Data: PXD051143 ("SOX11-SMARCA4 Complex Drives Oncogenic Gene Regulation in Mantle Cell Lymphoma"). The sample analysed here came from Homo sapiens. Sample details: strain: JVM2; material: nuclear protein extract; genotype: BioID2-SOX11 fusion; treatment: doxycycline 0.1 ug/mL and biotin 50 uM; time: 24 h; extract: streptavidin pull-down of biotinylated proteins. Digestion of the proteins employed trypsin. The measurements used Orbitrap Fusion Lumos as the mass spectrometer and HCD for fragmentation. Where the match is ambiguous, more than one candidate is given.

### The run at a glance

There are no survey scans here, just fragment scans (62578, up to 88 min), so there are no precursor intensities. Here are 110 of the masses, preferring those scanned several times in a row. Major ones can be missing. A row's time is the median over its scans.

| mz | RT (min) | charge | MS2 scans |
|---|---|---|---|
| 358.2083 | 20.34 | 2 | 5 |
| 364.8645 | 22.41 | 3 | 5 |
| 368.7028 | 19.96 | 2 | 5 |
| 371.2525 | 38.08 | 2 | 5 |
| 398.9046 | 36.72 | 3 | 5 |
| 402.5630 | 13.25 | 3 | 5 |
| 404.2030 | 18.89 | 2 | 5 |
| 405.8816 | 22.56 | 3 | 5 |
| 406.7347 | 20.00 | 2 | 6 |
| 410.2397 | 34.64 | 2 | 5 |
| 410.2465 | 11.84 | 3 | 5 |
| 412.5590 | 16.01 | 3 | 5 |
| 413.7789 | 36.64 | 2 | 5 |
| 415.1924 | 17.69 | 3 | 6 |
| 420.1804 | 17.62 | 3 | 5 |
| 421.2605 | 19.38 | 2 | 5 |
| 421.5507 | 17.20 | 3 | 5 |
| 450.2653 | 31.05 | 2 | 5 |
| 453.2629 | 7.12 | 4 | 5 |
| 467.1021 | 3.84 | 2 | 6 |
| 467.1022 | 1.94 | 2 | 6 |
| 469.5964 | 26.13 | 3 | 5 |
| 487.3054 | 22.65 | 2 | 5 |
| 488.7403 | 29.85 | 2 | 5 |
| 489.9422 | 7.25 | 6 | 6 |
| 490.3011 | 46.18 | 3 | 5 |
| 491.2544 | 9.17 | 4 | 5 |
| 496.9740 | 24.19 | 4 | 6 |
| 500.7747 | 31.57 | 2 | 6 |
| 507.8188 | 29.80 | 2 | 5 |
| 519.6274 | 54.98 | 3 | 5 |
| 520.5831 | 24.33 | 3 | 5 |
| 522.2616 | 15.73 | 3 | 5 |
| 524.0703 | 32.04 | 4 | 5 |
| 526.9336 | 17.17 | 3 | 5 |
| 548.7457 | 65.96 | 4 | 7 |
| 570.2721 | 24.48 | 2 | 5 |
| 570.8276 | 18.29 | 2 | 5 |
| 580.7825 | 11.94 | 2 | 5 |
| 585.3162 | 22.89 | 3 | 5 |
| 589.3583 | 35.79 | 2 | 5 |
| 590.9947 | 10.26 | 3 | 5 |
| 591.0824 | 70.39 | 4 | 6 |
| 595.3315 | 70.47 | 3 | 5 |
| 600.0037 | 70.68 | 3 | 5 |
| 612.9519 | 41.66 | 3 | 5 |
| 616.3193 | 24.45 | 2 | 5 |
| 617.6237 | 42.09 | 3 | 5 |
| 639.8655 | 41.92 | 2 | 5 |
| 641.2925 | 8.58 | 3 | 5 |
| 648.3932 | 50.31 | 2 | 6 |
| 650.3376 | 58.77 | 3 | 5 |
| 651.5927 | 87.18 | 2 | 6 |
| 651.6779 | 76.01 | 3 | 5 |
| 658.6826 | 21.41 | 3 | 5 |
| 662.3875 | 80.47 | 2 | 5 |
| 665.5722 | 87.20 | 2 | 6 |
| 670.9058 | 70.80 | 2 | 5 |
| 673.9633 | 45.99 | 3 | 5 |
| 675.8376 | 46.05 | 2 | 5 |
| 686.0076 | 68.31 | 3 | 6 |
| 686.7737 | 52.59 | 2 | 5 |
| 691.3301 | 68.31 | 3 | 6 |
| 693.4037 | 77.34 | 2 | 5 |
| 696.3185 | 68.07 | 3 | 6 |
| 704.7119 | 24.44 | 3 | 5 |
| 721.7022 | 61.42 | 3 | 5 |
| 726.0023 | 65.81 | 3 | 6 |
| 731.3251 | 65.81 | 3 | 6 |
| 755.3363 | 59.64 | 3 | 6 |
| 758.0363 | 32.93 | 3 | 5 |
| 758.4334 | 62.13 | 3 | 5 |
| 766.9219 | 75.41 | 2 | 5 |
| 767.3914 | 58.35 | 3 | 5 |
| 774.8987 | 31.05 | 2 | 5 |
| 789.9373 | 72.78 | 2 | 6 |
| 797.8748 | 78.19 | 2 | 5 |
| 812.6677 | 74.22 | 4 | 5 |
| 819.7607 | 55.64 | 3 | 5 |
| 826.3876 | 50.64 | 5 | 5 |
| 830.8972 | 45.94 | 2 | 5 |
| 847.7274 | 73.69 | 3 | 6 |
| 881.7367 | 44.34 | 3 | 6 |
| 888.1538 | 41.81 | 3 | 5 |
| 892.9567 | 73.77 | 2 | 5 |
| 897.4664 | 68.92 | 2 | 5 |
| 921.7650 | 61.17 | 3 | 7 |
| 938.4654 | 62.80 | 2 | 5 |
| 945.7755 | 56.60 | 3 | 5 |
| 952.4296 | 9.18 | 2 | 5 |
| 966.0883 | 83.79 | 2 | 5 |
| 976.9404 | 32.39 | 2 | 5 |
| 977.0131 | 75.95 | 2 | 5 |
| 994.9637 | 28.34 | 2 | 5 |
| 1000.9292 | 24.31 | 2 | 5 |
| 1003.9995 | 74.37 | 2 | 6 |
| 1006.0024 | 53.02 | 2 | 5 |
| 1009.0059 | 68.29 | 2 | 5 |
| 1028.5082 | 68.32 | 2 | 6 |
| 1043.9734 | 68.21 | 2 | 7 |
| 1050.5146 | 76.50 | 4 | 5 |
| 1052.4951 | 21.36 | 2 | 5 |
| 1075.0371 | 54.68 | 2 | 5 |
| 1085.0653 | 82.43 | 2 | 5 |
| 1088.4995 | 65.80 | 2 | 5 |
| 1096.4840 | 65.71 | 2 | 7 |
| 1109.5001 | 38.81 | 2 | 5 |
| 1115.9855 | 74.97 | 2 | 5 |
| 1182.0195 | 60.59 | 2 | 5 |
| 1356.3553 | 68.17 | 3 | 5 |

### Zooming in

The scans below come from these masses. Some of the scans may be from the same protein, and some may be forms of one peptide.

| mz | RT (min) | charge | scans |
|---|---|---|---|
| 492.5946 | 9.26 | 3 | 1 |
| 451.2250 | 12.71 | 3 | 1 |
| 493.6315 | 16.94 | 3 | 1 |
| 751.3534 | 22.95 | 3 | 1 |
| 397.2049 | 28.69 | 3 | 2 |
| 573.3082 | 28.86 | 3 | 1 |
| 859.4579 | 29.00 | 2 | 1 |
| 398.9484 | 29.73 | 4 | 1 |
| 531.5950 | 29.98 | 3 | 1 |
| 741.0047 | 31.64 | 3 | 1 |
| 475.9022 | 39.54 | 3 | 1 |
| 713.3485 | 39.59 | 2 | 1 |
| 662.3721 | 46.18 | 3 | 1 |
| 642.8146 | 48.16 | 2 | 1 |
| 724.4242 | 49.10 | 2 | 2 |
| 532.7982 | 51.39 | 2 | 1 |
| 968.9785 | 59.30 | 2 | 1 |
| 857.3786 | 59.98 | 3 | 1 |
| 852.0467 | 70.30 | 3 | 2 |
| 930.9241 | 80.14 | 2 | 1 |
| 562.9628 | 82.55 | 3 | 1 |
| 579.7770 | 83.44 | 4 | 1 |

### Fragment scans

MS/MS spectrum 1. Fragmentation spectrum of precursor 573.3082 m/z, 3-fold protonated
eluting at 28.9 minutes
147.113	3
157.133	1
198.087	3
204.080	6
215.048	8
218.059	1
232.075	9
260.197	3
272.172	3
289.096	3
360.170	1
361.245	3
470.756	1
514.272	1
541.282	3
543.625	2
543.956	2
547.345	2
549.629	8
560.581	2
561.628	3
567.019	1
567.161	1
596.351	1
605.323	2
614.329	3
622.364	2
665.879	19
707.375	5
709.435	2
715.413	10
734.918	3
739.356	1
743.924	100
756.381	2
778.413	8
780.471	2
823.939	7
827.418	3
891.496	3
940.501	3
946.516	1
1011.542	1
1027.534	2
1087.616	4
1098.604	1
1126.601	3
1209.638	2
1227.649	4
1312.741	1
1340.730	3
Peak labels: y1 +K (147.113) | y2 +I (260.197) | y3 +T (361.245) | y5 +SV (547.345) | y6 +C[+57.0215] (707.375) | y7 +A (778.413) | y8 +I (891.496) | y10 +PV (1087.616) | y11 2+ +R (622.364) | y12 2+ +S (665.879) | y13 2+ +V (715.413) | y14 2+ +G (743.924) | y15 2+ +C[+57.0215] (823.939) | y15 3+ (549.629) | b2 +AC[+57.0215] (232.075) | b3 +G (289.096) | b8 (827.418) | b9 +I (940.501) | b9 2+ (470.756) | b10 +A (1011.542) | y12-H2O (1312.741) | y14-H2O 2+ (734.918) | a2 (204.080) | int C[+57.0215]G (218.059) | int PVIAC[+57.0215] (541.282)
Best candidate: AC[+57.0215]GVSRPVIAC[+57.0215]SVTIK
Estimated confidence: confident, 99%
From: NHP2-like protein 1 (SNU13, P55769)

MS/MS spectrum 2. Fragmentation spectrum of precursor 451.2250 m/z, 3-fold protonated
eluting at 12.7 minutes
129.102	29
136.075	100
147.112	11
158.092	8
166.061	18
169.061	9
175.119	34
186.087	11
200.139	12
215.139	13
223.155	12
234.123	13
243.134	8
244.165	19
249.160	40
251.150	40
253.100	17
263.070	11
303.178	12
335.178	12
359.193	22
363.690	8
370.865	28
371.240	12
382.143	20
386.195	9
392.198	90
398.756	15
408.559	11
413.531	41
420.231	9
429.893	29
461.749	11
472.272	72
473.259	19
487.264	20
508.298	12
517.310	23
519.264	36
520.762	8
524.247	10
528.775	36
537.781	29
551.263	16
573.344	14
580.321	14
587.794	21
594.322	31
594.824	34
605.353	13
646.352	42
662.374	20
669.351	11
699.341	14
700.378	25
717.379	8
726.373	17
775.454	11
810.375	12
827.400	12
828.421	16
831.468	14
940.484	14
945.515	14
Peak labels: y1 +R (175.119) | y5 (669.351) | y5 2+ (335.178) | y6 +G (726.373) | y6 2+ (363.690) | y7 2+ +L (420.231) | y9 2+ +DM[+15.9949] (551.263) | y10 3+ +H (413.531) | b2 +LH (251.150) | y1-NH3 (158.092) | y3-CH4SO (371.240) | y4-CH4SO (508.298) | y5-CH4SO (605.353) | y6-CH4SO (662.374) | y7-CH4SO (775.454) | y9-CH4SO 2+ (519.264) | a2 (223.155) | p-CH4SO 3+ (429.893)
Best candidate: LHDM[+15.9949]LGPHM[+15.9949]LR
Estimated confidence: probable, 90%
From: Chromodomain-helicase-DNA-binding protein 4 (CHD4, Q14839)
Likely co-fragmented peptide: YLENGKETLQR/3 at m/z 450.90, with y2 (303.178) | y4 (517.310) | y5 (646.352) | y7 (831.468) | y8 (945.515)

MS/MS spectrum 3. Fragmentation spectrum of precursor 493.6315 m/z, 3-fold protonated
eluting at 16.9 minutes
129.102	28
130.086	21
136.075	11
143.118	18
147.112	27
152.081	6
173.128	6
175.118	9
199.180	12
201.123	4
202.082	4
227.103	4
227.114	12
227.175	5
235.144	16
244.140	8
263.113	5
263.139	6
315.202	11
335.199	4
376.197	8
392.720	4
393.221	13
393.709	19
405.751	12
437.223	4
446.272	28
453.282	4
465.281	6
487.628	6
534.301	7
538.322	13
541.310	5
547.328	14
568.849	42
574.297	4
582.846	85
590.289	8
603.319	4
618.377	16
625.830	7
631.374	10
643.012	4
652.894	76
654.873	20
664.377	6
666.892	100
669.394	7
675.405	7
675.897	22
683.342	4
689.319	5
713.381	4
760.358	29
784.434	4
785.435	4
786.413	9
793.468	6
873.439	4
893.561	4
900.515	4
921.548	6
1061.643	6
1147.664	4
Peak labels: y1 +K (147.112) | y3 +PA (315.202) | y7 (669.394) | y7 2+ (335.199) | y12 2+ (618.377) | b2 +SR (244.140) | b5 +PSL (541.310) | b7 2+ +LR (405.751) | b10 2+ +PVS (547.328) | b11 2+ +A (582.846) | b12 2+ +P (631.374) | b13 2+ +A (666.892) | y1-H2O (129.102) | y1-NH3 (130.086) | y2-NH3 (201.123) | y9-NH3 (921.548) | b2-NH3 (227.114) | b7-NH3 (793.468) | b10-H2O 2+ (538.322) | b11-NH3 (1147.664) | p-H2O 3+ (487.628) | int LL-CO (199.180) | int LL (227.175)
Best candidate: SRPSLLRPVSAPAK
Estimated confidence: confident, 99%
From: Paired amphipathic helix protein Sin3b (SIN3B, O75182)

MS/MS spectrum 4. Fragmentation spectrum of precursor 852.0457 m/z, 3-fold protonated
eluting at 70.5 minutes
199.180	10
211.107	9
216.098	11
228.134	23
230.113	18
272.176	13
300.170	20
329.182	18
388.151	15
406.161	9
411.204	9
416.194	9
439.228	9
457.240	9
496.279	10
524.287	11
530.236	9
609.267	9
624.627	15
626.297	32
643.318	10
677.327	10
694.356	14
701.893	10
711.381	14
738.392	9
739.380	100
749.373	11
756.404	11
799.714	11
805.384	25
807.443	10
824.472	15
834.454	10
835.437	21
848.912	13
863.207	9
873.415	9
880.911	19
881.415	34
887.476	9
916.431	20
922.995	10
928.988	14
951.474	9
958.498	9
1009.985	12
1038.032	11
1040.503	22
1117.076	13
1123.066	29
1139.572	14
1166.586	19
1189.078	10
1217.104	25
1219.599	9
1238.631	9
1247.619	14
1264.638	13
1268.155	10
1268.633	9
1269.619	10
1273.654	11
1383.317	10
Peak labels: y6 (677.327) | y9 +TYV (1040.503) | y10 +V (1139.572) | y11 +V (1238.631) | y15 2+ (880.911) | y16 2+ +A (916.431) | b3 +EFE (406.161) | y15-CH4SO 2+ (848.912) | b3-H2O (388.151) | y15 2+ iso1 (881.415)
Best candidate: EFEMWAPDM[+15.9949]YVVTYVGDKDSR
Estimated confidence: probable, 90%
From: Chromodomain-helicase-DNA-binding protein 4 (CHD4, Q14839)

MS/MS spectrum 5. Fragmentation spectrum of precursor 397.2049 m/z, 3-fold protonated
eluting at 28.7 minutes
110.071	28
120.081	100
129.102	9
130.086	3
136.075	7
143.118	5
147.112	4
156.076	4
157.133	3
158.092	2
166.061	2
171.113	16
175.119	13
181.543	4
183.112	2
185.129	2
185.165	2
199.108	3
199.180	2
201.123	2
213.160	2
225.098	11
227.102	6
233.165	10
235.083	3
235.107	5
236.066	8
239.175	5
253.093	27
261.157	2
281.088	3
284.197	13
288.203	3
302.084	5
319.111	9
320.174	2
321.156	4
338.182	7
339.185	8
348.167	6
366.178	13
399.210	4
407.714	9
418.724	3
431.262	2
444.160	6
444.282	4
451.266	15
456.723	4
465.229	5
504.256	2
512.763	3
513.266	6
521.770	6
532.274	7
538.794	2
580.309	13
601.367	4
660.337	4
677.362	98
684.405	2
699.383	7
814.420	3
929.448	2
Peak labels: y1 +R (175.119) | y2 +Y (338.182) | y3 +I (451.266) | y4 +E (580.309) | y5 +P (677.362) | y5 2+ (339.185) | y6 +H (814.420) | y6 2+ (407.714) | y7 +D (929.448) | y7 2+ (465.229) | y8 2+ +L (521.770) | b2 +FL (261.157) | y1-NH3 (158.092) | y2-H2O (320.174) | y2-NH3 (321.156) | y5-NH3 (660.337) | y8-H2O 2+ (512.763) | a2 (233.165) | int PE-CO (199.108) | int DH-CO (225.098) | int PE (227.102) | int DH (253.093) | int LDH (366.178) | immonium H (110.071) | immonium F (120.081) | immonium Y (136.075)
Best candidate: FLDHPEIYR
Estimated confidence: confident, 99%
From: Paired amphipathic helix protein Sin3b (SIN3B, O75182)

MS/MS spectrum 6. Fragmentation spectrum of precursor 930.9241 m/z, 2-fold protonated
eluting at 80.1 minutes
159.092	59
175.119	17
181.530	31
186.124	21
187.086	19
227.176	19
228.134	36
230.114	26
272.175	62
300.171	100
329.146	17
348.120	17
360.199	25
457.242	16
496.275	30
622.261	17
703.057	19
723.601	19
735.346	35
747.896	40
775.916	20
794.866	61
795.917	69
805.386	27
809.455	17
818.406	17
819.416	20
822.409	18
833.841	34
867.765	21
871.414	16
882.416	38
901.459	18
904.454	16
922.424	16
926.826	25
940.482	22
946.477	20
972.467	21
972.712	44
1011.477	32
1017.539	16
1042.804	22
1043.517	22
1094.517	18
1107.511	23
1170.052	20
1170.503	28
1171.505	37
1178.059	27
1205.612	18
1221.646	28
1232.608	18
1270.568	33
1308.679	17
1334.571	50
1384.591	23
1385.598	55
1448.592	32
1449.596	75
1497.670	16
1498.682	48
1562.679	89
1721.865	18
Peak labels: y1 +R (175.119) | y3 +QG (360.199) | y5 +M[+15.9949]D (622.261) | y6 +L (735.346) | y7 +F (882.416) | y9 +C[+57.0215]Q (1170.503) | y11 +DY (1448.592) | b2 +LW (300.171) | y8-CH4SO (946.477) | y11-CH4SO (1384.591) | y12-CH4SO (1497.670) | a2 (272.175) | immonium W (159.092) | y9 iso1 (1171.505)
Best candidate: LWLDYC[+57.0215]QFLM[+15.9949]DQGR
Estimated confidence: confident, 99%
From: Pre-mRNA-splicing factor SYF1 (XAB2, Q9HCS7)

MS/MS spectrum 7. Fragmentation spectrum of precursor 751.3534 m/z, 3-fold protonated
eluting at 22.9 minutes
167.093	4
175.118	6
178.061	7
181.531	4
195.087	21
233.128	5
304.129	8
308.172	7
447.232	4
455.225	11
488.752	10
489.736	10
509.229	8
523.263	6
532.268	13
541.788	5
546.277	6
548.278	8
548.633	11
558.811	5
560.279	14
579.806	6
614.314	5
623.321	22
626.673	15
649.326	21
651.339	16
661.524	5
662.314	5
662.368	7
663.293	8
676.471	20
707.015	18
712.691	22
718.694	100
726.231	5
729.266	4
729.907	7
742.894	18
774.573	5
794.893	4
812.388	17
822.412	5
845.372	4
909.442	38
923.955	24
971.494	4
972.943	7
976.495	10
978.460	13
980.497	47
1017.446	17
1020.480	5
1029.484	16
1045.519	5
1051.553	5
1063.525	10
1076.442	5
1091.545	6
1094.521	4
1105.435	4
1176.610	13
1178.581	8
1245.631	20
Peak labels: none made
Best candidate: no confident match

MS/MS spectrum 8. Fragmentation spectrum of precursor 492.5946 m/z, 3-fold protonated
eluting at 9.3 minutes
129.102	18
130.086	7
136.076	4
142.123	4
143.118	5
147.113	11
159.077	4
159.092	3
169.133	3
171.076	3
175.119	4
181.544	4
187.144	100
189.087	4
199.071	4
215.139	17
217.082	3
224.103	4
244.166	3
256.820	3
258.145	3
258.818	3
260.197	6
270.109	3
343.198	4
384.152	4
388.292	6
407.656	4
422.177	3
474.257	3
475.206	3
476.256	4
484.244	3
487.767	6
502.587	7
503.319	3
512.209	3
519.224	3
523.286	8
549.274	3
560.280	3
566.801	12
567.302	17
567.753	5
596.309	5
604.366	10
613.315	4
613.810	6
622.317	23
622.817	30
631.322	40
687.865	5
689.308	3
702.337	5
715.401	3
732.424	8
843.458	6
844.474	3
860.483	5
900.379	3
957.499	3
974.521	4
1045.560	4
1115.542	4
Peak labels: y1 +K (147.113) | y2 +L (260.197) | y3 +K (388.292) | y4 +D (503.319) | y5 +T (604.366) | y6 +Q (732.424) | y7 +Q (860.483) | y8 +N (974.521) | y8 2+ (487.767) | y9 +A (1045.560) | y9 2+ (523.286) | y10 2+ +S (566.801) | y11 2+ +E (631.322) | y12 2+ +I (687.865) | b2 +TI (215.139) | y1-H2O (129.102) | y1-NH3 (130.086) | y6-NH3 (715.401) | y7-NH3 (843.458) | y8-NH3 (957.499) | y11-H2O 2+ (622.317) | b5-H2O (484.244) | a2 (187.144) | int SA (159.077) | int ES-CO (189.087) | int ES-H2O (199.071) | int ES (217.082) | y11-H2O 2+ iso1 (622.817)
Best candidate: TIESANQQTDKLK
Estimated confidence: confident, 99%
From: Signal recognition particle subunit SRP72 (SRP72, O76094)

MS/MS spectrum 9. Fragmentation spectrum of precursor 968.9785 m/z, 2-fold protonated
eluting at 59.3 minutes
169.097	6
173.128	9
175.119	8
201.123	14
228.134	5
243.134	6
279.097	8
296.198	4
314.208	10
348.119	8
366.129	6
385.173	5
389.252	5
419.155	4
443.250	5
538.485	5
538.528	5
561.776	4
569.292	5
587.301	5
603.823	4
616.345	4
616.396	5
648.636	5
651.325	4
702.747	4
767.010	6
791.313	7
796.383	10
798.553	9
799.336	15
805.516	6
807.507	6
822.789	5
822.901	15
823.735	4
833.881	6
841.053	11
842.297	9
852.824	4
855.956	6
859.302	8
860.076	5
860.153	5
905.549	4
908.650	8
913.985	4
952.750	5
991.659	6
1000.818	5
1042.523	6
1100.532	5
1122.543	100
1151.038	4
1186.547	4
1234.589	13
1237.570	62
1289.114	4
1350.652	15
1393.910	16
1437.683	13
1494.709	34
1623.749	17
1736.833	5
Peak labels: y1 +R (175.119) | y3 +TL (389.252) | y6 +YED (796.383) | y9 +PTQ (1122.543) | y9 2+ (561.776) | y10 +D (1237.570) | y11 +I (1350.652) | y12 +S (1437.683) | y13 +G (1494.709) | y14 +E (1623.749) | y15 +L (1736.833) | b2 +SL (201.123) | b3 +L (314.208) | b4 +E (443.250) | b6 +GS (587.301) | b3-H2O (296.198) | b6-H2O (569.292) | a2 (173.128) | int LE (243.134)
Best candidate: SLLEGSIDPTQYEDTLR
Estimated confidence: confident, 99%
From: Paired amphipathic helix protein Sin3b (SIN3B, O75182)

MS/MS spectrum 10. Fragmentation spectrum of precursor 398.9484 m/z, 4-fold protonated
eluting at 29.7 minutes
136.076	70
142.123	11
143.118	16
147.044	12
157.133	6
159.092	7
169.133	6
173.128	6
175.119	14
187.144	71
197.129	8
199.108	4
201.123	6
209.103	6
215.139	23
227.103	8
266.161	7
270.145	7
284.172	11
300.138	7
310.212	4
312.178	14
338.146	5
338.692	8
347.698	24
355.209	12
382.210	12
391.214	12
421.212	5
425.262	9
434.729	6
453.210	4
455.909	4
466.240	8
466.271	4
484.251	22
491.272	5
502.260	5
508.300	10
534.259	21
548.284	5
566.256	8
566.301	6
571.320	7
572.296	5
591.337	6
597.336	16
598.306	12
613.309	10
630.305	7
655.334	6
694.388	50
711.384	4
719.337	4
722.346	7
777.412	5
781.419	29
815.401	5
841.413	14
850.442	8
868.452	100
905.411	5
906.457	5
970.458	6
Peak labels: y1 +R (175.119) | y2 +H (312.178) | y3 +I (425.262) | y4 +M[+15.9949] (572.296) | y5 +M[+15.9949] (719.337) | y6 +W (905.411) | y6 2+ (453.210) | y8 2+ +PE (566.256) | y9 2+ +K (630.305) | y4-CH4SO (508.300) | y5-CH4SO (655.334) | y6-CH4SO (841.413) | y6-CH4SO 2+ (421.212) | y7-CH4SO (970.458) | y8-CH4SO 2+ (534.259) | y9-CH4SO 2+ (598.306) | immonium Y (136.076) | immonium W (159.092)
Best candidate: YGIKPEWM[+15.9949]M[+15.9949]IHR
Estimated confidence: confident, 99%
From: Chromodomain-helicase-DNA-binding protein 4 (CHD4, Q14839) (or a close relative)
Likely co-fragmented peptide: LTISSPLEAHK/3 at m/z 399.23, with b2 (215.139) | y2 (284.172) | y3 (355.209) | y4 (484.251) | y5 (597.336) | y6 (694.388) | y7 (781.419) | y8 (868.452)

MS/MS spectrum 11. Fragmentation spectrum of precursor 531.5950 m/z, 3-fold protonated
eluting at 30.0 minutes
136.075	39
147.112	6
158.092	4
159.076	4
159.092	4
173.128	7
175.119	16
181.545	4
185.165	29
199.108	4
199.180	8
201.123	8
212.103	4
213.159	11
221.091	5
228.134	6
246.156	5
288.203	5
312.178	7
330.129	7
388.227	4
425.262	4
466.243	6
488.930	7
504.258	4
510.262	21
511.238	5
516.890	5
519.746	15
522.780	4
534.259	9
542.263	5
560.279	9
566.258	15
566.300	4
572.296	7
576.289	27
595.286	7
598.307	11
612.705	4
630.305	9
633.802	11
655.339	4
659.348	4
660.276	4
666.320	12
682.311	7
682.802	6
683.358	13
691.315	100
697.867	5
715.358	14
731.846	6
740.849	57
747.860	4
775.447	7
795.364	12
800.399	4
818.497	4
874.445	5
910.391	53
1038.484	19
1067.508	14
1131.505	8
Same neutral mass as scan 10, in a different charge state and at about the same time. Recurring here: scan 10's y1, y2, y3, y4, y8 2+ and y9 2+.
Peak labels: y1 +R (175.119) | y2 +H (312.178) | y3 +I (425.262) | y4 +M[+15.9949] (572.296) | y8 (1131.505) | y8 2+ (566.258) | y9 2+ +K (630.305) | y11 2+ +GI (715.358) | b2 +YG (221.091) | b7 (874.445) | b8 2+ +M[+15.9949] (511.238) | y1-NH3 (158.092) | y8-CH4SO (1067.508) | y8-CH4SO 2+ (534.259) | y9-CH4SO 2+ (598.307) | y11-CH4SO 2+ (683.358) | p-CH4SO 3+ (510.262) | immonium Y (136.075) | immonium W (159.092)
Best candidate: YGIKPEWM[+15.9949]M[+15.9949]IHR
Estimated confidence: confident, 99%
From: Chromodomain-helicase-DNA-binding protein 4 (CHD4, Q14839) (or a close relative)
Likely co-fragmented peptide: IVDDLKDEAEQYR/3 at m/z 531.93, with b2 (213.159) | y3 (466.243) | y4 (595.286) | y5 (666.320) | y6 (795.364) | y7 (910.391) | y8 (1038.484)

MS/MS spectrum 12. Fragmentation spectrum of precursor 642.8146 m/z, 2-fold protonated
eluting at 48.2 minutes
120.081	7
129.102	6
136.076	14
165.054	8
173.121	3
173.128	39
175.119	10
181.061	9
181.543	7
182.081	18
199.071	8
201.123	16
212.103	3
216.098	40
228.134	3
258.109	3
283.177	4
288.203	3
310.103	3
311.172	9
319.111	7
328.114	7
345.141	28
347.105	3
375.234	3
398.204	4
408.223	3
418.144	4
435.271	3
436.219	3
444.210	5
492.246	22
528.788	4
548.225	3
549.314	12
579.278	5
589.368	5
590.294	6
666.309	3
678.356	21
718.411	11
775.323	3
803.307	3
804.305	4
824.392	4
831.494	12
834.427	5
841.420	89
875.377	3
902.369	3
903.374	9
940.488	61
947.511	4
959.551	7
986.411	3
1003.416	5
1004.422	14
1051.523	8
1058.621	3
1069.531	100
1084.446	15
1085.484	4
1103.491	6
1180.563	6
Peak labels: y1 +R (175.119) | y2 +L (288.203) | y3 +F (435.271) | y4 +N (549.314) | y5 +E (678.356) | y6 +Y (841.420) | y7 +V (940.488) | y8 +E (1069.531) | b2 +SQ (216.098) | b3 +E (345.141) | b4 +V (444.210) | y6-NH3 (824.392) | y8-H2O (1051.523) | y9-NH3 (1180.563) | y9-H2O 2+ (590.294) | b2-NH3 (199.071) | b3-NH3 (328.114) | int QE (258.109) | immonium F (120.081) | immonium Y (136.076)
Best candidate: SQEVYENFLR
Estimated confidence: confident, 99%
From: Paired amphipathic helix protein Sin3b (SIN3B, O75182)
Likely co-fragmented peptide: EPVQLETLSIR/2 at m/z 642.86, with y3 (375.234) | y5 (589.368) | y6 (718.411) | y7 (831.494) | y8 (959.551) | y9 (1058.621)

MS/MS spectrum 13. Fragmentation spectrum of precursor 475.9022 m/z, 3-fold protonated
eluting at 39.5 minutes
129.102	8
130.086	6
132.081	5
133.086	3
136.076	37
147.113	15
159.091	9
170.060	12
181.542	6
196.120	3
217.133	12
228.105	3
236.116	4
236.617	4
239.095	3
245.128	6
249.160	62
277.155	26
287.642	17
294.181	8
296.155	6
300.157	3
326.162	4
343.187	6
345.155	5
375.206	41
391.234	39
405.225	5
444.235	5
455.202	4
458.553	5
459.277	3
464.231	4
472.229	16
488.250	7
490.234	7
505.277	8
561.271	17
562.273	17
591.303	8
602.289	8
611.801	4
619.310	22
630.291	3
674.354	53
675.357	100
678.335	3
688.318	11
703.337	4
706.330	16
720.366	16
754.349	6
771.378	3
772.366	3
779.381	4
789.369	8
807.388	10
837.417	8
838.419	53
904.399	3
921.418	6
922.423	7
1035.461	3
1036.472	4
Peak labels: y1 +K (147.113) | y2 +F (294.181) | y3 +P (391.234) | y3 2+ (196.120) | y4 +N (505.277) | y6 +TN (720.366) | b2 +WR (343.187) | b3 +E (472.229) | b3 2+ (236.617) | b5 +FS (706.330) | b7 +TN (921.418) | b8 +N (1035.461) | y1-H2O (129.102) | y1-NH3 (130.086) | y2-NH3 (277.155) | y4-NH3 (488.250) | y5-NH3 (602.289) | y6-NH3 (703.337) | y10-NH3 2+ (611.801) | b2-NH3 (326.162) | b3-NH3 (455.202) | b3-NH3 2+ (228.105) | b5-H2O (688.318) | b5-NH3 2+ (345.155) | b6-H2O (789.369) | b7-NH3 (904.399) | a3 (444.235) | a5 (678.335) | immonium W (159.091) | b7 iso1 (922.423) | b8 iso1 (1036.472)
Best candidate: WREFSTNNPFK
Estimated confidence: confident, 99%
From: Chromodomain-helicase-DNA-binding protein 4 (CHD4, Q14839)
Likely co-fragmented peptide: LYLADPMK/2 at m/z 475.75, with y3 (375.206) | y4 (490.234) | y5 (561.271) | y6 (674.354) | y7 (837.417)

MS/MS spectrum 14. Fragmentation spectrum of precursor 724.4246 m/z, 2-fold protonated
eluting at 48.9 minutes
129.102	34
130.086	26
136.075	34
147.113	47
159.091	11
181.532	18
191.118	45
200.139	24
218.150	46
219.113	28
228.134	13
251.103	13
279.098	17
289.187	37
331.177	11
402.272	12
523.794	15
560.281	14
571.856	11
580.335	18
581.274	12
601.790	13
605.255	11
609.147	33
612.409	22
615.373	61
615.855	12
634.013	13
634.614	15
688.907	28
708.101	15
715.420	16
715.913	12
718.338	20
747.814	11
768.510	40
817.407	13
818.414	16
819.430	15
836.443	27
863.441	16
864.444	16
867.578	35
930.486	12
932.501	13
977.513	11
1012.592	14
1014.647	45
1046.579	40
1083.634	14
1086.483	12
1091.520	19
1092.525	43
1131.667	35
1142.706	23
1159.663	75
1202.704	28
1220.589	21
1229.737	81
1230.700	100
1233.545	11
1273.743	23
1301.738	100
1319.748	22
Peak labels: y1 +K (147.113) | y2 +A (218.150) | y3 +A (289.187) | y4 +I (402.272) | y6 +PL (612.409) | y7 +R (768.510) | y8 +V (867.578) | y9 +F (1014.647) | y10 +Q (1142.706) | y10 2+ (571.856) | y11 +S (1229.737) | y11 2+ (615.373) | y12 2+ +F (688.907) | b2 +AF (219.113) | b5 +SQF (581.274) | b7 +VR (836.443) | b9 +PL (1046.579) | b9 2+ (523.794) | b10 +I (1159.663) | b10 2+ (580.335) | b11 +A (1230.700) | b11 2+ (615.855) | b12 +A (1301.738) | y1-H2O (129.102) | y1-NH3 (130.086) | y2-H2O (200.139) | a2 (191.118) | a10 (1131.667) | a11 (1202.704) | a12 (1273.743) | p-H2O 2+ (715.420) | p-NH3 2+ (715.913)
Best candidate: AFSQFVRPLIAAK
Estimated confidence: confident, 99%
From: Chromodomain-helicase-DNA-binding protein 4 (CHD4, Q14839)
Likely co-fragmented peptide: NLQC[+57.0215]LVIDEADR/2 at m/z 723.36, with b2 (228.134) | y5 (605.255) | y6 (718.338) | y7 (817.407) | y8 (930.486)

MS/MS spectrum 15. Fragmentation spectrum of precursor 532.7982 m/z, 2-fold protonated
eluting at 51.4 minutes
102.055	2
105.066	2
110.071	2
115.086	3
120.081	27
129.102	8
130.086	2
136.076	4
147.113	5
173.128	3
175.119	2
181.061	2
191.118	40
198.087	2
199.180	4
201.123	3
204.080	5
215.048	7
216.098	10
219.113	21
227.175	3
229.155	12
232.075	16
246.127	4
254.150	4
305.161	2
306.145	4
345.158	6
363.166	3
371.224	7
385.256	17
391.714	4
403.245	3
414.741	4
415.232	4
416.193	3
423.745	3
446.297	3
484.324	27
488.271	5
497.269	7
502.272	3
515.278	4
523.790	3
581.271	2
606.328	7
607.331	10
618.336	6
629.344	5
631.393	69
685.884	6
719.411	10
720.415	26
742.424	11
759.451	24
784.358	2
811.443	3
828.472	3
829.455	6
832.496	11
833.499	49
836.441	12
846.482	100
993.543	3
Against scan 14, this peptide measures about 383.25 Da lighter. The peaks in common include that scan's b2, b5 and b7. Shifted by that mass: that scan's y6 to 229.155 (y2 here), y7 to 385.256 (y3 here), y8 to 484.324 (y4 here), y9 to 631.393 (y5 here), y10 to 759.451 (y6 here).
Peak labels: y2 +PL (229.155) | y3 +R (385.256) | y4 +V (484.324) | y5 +F (631.393) | y6 +Q (759.451) | y7 +S (846.482) | y7 2+ (423.745) | y8 +F (993.543) | b2 +AF (219.113) | b3 +S (306.145) | b5 +QF (581.271) | b7 +VR (836.441) | y6-NH3 (742.424) | y7-H2O (828.472) | y7-NH3 (829.455) | y7-H2O 2+ (414.741) | y7-NH3 2+ (415.232) | y8-H2O 2+ (488.271) | b4-H2O (416.193) | a2 (191.118) | p-H2O 2+ (523.790) | int SQ-H2O (198.087) | int SQ (216.098) | int FSQ-H2O (345.158) | int FSQ (363.166) | int FVR (403.245) | immonium F (120.081)
Best candidate: AFSQFVRPL
Estimated confidence: confident, 99%
From: Chromodomain-helicase-DNA-binding protein 4 (CHD4, Q14839)

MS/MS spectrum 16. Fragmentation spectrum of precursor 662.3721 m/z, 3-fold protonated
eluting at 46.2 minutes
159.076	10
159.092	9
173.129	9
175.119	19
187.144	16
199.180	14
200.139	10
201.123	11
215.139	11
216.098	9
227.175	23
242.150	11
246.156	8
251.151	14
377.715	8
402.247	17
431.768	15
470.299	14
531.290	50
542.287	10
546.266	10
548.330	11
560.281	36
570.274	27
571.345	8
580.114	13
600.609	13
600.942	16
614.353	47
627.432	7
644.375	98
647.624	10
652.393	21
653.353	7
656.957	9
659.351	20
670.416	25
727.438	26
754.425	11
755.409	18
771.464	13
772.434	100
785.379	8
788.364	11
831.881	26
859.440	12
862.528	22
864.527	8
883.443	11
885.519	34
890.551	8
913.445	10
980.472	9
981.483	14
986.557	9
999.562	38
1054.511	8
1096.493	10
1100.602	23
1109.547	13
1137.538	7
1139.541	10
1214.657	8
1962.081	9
Peak labels: y1 +R (175.119) | y3 +NL (402.247) | y4 +E (531.290) | y5 +L (644.375) | y6 +Q (772.434) | y7 +L (885.519) | y8 +N (999.562) | y10 +SQ (1214.657) | b4 (470.299) | b5 +T (571.345) | b6 +V (670.416) | b7 +T (771.464) | b9 +SQ (986.557) | b10 +N (1100.602) | y6-NH3 (755.409) | b10-NH3 2+ (542.287) | a2 (201.123) | int LT-CO (187.144) | int LT (215.139) | int SQ (216.098) | int LQ (242.150)
Best candidate: LDKLTVTSQNLQLENLR
Estimated confidence: confident, 99%
From: HLA class II histocompatibility antigen gamma chain (CD74, P04233)

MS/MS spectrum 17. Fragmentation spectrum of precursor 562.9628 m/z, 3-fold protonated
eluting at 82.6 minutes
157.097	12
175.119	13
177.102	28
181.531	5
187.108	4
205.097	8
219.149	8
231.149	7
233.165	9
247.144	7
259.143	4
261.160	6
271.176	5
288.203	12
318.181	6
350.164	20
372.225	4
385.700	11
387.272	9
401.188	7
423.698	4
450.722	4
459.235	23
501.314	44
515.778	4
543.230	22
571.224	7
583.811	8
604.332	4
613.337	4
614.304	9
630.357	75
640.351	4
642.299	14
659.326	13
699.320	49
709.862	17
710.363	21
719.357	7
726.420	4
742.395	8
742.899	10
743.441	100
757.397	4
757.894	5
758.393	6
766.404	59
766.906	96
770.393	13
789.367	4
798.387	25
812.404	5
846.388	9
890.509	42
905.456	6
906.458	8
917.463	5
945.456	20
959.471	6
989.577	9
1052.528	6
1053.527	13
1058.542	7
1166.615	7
Peak labels: y6 (604.332) | y7 +D (719.357) | y8 +K[+58.0055] (905.456) | y9 +F (1052.528) | b2 +GF (205.097) | a2 (177.102)
Best candidate: GFGFILFK[+58.0055]DAASVEK
Estimated confidence: possible, 40%
From: Heterogeneous nuclear ribonucleoprotein A/B (HNRNPAB, Q99729), if the peptide is right

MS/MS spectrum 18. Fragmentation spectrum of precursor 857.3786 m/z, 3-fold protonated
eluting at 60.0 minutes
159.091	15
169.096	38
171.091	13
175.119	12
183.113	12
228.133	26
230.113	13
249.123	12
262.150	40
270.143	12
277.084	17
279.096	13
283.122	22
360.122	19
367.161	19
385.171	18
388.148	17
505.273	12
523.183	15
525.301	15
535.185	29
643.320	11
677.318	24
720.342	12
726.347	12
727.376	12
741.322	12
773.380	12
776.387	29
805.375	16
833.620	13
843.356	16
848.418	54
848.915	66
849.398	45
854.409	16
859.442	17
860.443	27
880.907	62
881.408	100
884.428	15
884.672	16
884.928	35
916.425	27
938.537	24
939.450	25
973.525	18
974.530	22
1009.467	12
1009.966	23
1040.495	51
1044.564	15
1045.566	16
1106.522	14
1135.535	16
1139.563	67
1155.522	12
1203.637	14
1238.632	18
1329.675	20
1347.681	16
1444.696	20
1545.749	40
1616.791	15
Against scan 4, this peptide measures about 16.00 Da heavier. Recurring here: scan 4's y6, y9, y10, y11, y15 2+ and y16 2+.
Peak labels: y1 +R (175.119) | y2 +S (262.150) | y4 +KD (505.273) | y6 +GD (677.318) | y7 +V (776.387) | y8 +Y (939.450) | y9 +T (1040.495) | y10 +V (1139.563) | y11 +V (1238.632) | y15 2+ (880.907) | y16 2+ +A (916.425) | y17 2+ +W (1009.467) | y15-CH4SO 2+ (848.915) | y16-CH4SO 2+ (884.428) | b3-H2O (388.148) | b4-H2O (535.185) | a2 (249.123) | int PDM[+15.9949] (360.122) | int PDM[+15.9949]Y (523.183) | immonium W (159.091) | y15 2+ iso1 (881.408) | y17 2+ iso1 (1009.966)
Best candidate: EFEM[+15.9949]WAPDM[+15.9949]YVVTYVGDKDSR
Estimated confidence: confident, 99%
From: Chromodomain-helicase-DNA-binding protein 4 (CHD4, Q14839)

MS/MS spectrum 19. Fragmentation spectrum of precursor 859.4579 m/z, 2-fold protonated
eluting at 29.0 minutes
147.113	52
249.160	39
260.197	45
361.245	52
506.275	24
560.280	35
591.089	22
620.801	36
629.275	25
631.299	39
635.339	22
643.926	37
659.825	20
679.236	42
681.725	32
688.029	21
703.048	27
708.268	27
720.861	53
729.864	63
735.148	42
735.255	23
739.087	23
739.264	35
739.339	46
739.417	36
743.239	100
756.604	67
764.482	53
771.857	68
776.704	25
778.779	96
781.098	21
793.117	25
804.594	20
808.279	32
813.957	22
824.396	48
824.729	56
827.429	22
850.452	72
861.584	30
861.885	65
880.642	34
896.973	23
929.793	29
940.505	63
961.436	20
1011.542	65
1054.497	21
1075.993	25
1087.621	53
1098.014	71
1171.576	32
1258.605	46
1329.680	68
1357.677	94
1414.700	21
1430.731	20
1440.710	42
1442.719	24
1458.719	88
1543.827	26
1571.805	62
The same neutral mass as scan 1, in a different charge state and at about the same time. The peaks in common include scan 1's b9, b10, y1, y2, y3 and y10.
Peak labels: y1 +K (147.113) | y2 +I (260.197) | y3 +T (361.245) | y10 (1087.621) | b6 (631.299) | b9 +PVI (940.505) | b10 +A (1011.542) | b10 2+ (506.275) | b11 +C[+57.0215] (1171.576) | b12 +S (1258.605) | b13 +V (1357.677) | b14 +T (1458.719) | b14 2+ (729.864) | b15 +I (1571.805) | b12-H2O 2+ (620.801) | b14-H2O (1440.710) | b14-H2O 2+ (720.861) | a13 (1329.680) | a14 (1430.731) | p-H2O 2+ (850.452)
Best candidate: AC[+57.0215]GVSRPVIAC[+57.0215]SVTIK
Estimated confidence: confident, 99%
From: NHP2-like protein 1 (SNU13, P55769)

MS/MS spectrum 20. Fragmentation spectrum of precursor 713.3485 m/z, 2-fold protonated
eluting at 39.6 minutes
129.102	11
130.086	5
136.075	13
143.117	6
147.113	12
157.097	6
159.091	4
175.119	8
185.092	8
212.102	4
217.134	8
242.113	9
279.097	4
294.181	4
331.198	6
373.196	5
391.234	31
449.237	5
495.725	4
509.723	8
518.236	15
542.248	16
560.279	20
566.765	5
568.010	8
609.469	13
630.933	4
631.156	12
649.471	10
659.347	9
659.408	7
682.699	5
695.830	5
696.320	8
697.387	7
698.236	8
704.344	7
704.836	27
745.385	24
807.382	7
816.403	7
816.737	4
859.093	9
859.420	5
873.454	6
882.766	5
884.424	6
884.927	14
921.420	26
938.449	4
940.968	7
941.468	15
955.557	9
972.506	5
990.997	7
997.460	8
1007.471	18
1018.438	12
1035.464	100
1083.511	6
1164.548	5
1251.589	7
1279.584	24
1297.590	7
Same neutral mass as scan 13, in a different charge state and at about the same time. Shared peaks include that scan's b7, b8, y1, y2 and y3.
Peak labels: y1 +K (147.113) | y2 +F (294.181) | y3 +P (391.234) | y9 (1083.511) | b6 (807.382) | b7 +N (921.420) | b8 +N (1035.464) | b8 2+ (518.236) | b9 2+ +P (566.765) | b10 +F (1279.584) | y1-H2O (129.102) | y1-NH3 (130.086) | b8-NH3 (1018.438) | b8-NH3 2+ (509.723) | a8 (1007.471) | a10 (1251.589) | p-H2O 2+ (704.344) | p-NH3 2+ (704.836) | int NP (212.102) | immonium W (159.091)
Best candidate: WREFSTNNPFK
Estimated confidence: confident, 99%
From: Chromodomain-helicase-DNA-binding protein 4 (CHD4, Q14839)

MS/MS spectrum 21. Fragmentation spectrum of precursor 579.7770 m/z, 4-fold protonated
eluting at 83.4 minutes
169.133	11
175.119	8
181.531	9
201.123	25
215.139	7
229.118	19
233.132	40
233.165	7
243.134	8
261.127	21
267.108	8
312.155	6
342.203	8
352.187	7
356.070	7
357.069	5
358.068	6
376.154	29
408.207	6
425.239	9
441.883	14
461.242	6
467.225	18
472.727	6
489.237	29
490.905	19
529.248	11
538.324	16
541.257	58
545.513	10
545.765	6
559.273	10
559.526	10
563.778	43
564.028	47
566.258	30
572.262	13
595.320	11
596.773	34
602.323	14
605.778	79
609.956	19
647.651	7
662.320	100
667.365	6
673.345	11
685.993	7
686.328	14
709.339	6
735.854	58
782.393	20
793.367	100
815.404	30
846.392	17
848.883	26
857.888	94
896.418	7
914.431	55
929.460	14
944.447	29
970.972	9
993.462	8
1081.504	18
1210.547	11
Peak labels: y1 +R (175.119) | y3 +YE (467.225) | y4 +K (595.320) | y6 +GY (815.404) | y6 2+ (408.207) | y7 +E (944.447) | y7 2+ (472.727) | y8 +H (1081.504) | y8 2+ (541.257) | y9 +E (1210.547) | y9 2+ (605.778) | y10 2+ +L (662.320) | y10 3+ (441.883) | y11 2+ +F (735.854) | y11 3+ (490.905) | y12 2+ +D (793.367) | y12 3+ (529.248) | y13 2+ +E (857.888) | y13 3+ (572.262) | y14 2+ +L (914.431) | y14 3+ (609.956) | y15 2+ +L (970.972) | y15 3+ (647.651) | y16 3+ +D (685.993) | b2 +M[+15.9949]L (261.127) | b3 +D (376.154) | b4 +L (489.237) | b5 +L (602.323) | b7 +ED (846.392) | b8 +F (993.462) | y9-H2O 2+ (596.773) | y13-H2O 2+ (848.883) | b3-CH4SO (312.155) | b4-CH4SO (425.239) | b5-CH4SO (538.324) | b6-CH4SO (667.365) | b7-CH4SO (782.393) | b8-CH4SO (929.460) | a2 (233.132) | a4 (461.242) | p-CH4SO 4+ (563.778) | int LD-CO (201.123) | int LE-CO (215.139) | int LD (229.118) | int LE (243.134) | int EH (267.108) | int LDL (342.203) | p-CH4SO 4+ iso1 (564.028) | y16 3+ iso1 (686.328)
Best candidate: M[+15.9949]LDLLEDFLEHEGYKYER
Estimated confidence: confident, 99%
From: Chromodomain-helicase-DNA-binding protein 4 (CHD4, Q14839)

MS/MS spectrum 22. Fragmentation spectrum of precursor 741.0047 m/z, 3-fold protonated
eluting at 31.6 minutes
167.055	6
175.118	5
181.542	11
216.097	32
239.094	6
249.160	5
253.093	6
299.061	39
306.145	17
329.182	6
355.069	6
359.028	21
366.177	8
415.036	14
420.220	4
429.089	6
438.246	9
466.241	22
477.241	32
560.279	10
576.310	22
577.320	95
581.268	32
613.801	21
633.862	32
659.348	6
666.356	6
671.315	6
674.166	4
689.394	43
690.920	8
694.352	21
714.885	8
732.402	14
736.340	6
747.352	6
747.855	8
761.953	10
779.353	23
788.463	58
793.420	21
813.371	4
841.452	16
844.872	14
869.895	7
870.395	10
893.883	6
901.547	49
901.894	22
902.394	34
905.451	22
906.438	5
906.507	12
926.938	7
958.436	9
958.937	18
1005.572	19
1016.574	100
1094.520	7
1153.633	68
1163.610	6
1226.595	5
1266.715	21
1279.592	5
Peak labels: y1 +R (175.118) | y8 (905.451) | y11 +PSH (1226.595) | y11 2+ (613.801) | y12 2+ +D (671.315) | y14 2+ +SE (779.353) | y15 2+ +M (844.872) | y16 2+ +N (901.894) | y17 2+ +L (958.436) | b3 +AAY (306.145) | y8-CH4SO (841.452) | y14-CH4SO 2+ (747.352) | y16-CH4SO 2+ (869.895) | y14-CH4SO 2+ iso1 (747.855) | y16-CH4SO 2+ iso1 (870.395) | y16 2+ iso1 (902.394) | y17 2+ iso1 (958.937)
Best candidate: AAYLNMSEDPSHPSM[+15.9949]ALNTR
Estimated confidence: probable, 90%
From: Chromodomain-helicase-DNA-binding protein 4 (CHD4, Q14839)
Likely co-fragmented peptide: SQIHDIVLVGGSTR/2 at m/z 741.41, with b2 (216.097) | b3 (329.182) | y4 (420.220) | b4 (466.241) | y5 (477.241) | y6 (576.310) | b5 (581.268) | y7 (689.394) | b6 (694.352) | y8 (788.463) | b7 (793.420) | y9 (901.547) | b8 (906.507) | b9 (1005.572) | y10 (1016.574) | y11 (1153.633) | y12 (1266.715)

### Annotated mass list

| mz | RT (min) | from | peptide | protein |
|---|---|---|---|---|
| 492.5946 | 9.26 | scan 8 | TIESANQQTDKLK | SRP72 |
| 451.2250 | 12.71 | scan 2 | LHDM[+15.9949]LGPHM[+15.9949]LR | CHD4 |
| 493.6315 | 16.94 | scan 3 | SRPSLLRPVSAPAK | SIN3B |
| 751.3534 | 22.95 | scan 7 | unassigned | - |
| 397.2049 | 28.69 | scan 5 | FLDHPEIYR | SIN3B |
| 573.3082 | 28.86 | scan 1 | AC[+57.0215]GVSRPVIAC[+57.0215]SVTIK | SNU13 |
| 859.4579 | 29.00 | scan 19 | AC[+57.0215]GVSRPVIAC[+57.0215]SVTIK | SNU13 |
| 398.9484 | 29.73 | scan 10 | YGIKPEWM[+15.9949]M[+15.9949]IHR | CHD4 (or a close relative) |
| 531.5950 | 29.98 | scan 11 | YGIKPEWM[+15.9949]M[+15.9949]IHR | CHD4 (or a close relative) |
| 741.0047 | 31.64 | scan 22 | AAYLNMSEDPSHPSM[+15.9949]ALNTR | CHD4 |
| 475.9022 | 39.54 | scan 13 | WREFSTNNPFK | CHD4 |
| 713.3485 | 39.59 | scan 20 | WREFSTNNPFK | CHD4 |
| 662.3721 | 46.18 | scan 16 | LDKLTVTSQNLQLENLR | CD74 |
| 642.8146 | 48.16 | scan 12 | SQEVYENFLR | SIN3B |
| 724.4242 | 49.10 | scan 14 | AFSQFVRPLIAAK | CHD4 |
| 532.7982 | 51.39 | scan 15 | AFSQFVRPL | CHD4 |
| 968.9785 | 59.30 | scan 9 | SLLEGSIDPTQYEDTLR | SIN3B |
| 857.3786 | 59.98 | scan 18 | EFEM[+15.9949]WAPDM[+15.9949]YVVTYVGDKDSR | CHD4 |
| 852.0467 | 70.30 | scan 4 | EFEMWAPDM[+15.9949]YVVTYVGDKDSR | CHD4 |
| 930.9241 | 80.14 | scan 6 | LWLDYC[+57.0215]QFLM[+15.9949]DQGR | XAB2 |
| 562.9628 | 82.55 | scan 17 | GFGFILFK[+58.0055]DAASVEK (only a guess) | HNRNPAB, if the peptide is right |
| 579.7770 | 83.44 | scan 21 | M[+15.9949]LDLLEDFLEHEGYKYER | CHD4 |

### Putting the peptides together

- Scans 2, 4, 10, 11, 13, 14, 15, 18, 20, 21 and 22: 8 peptides of Chromodomain-helicase-DNA-binding protein 4 (CHD4, Q14839). These scans cover residues 180-192, 209-219, 615-626, 793-813, 946-956, 1078-1095 and 1802-1821 of its 1912 residues. 1 of the peptides could also come from a close relative.
- Scans 3, 5, 9 and 12: 4 peptides of Paired amphipathic helix protein Sin3b (SIN3B, O75182). These scans cover residues 176-184, 270-283, 320-329 and 857-873 of its 1162 residues.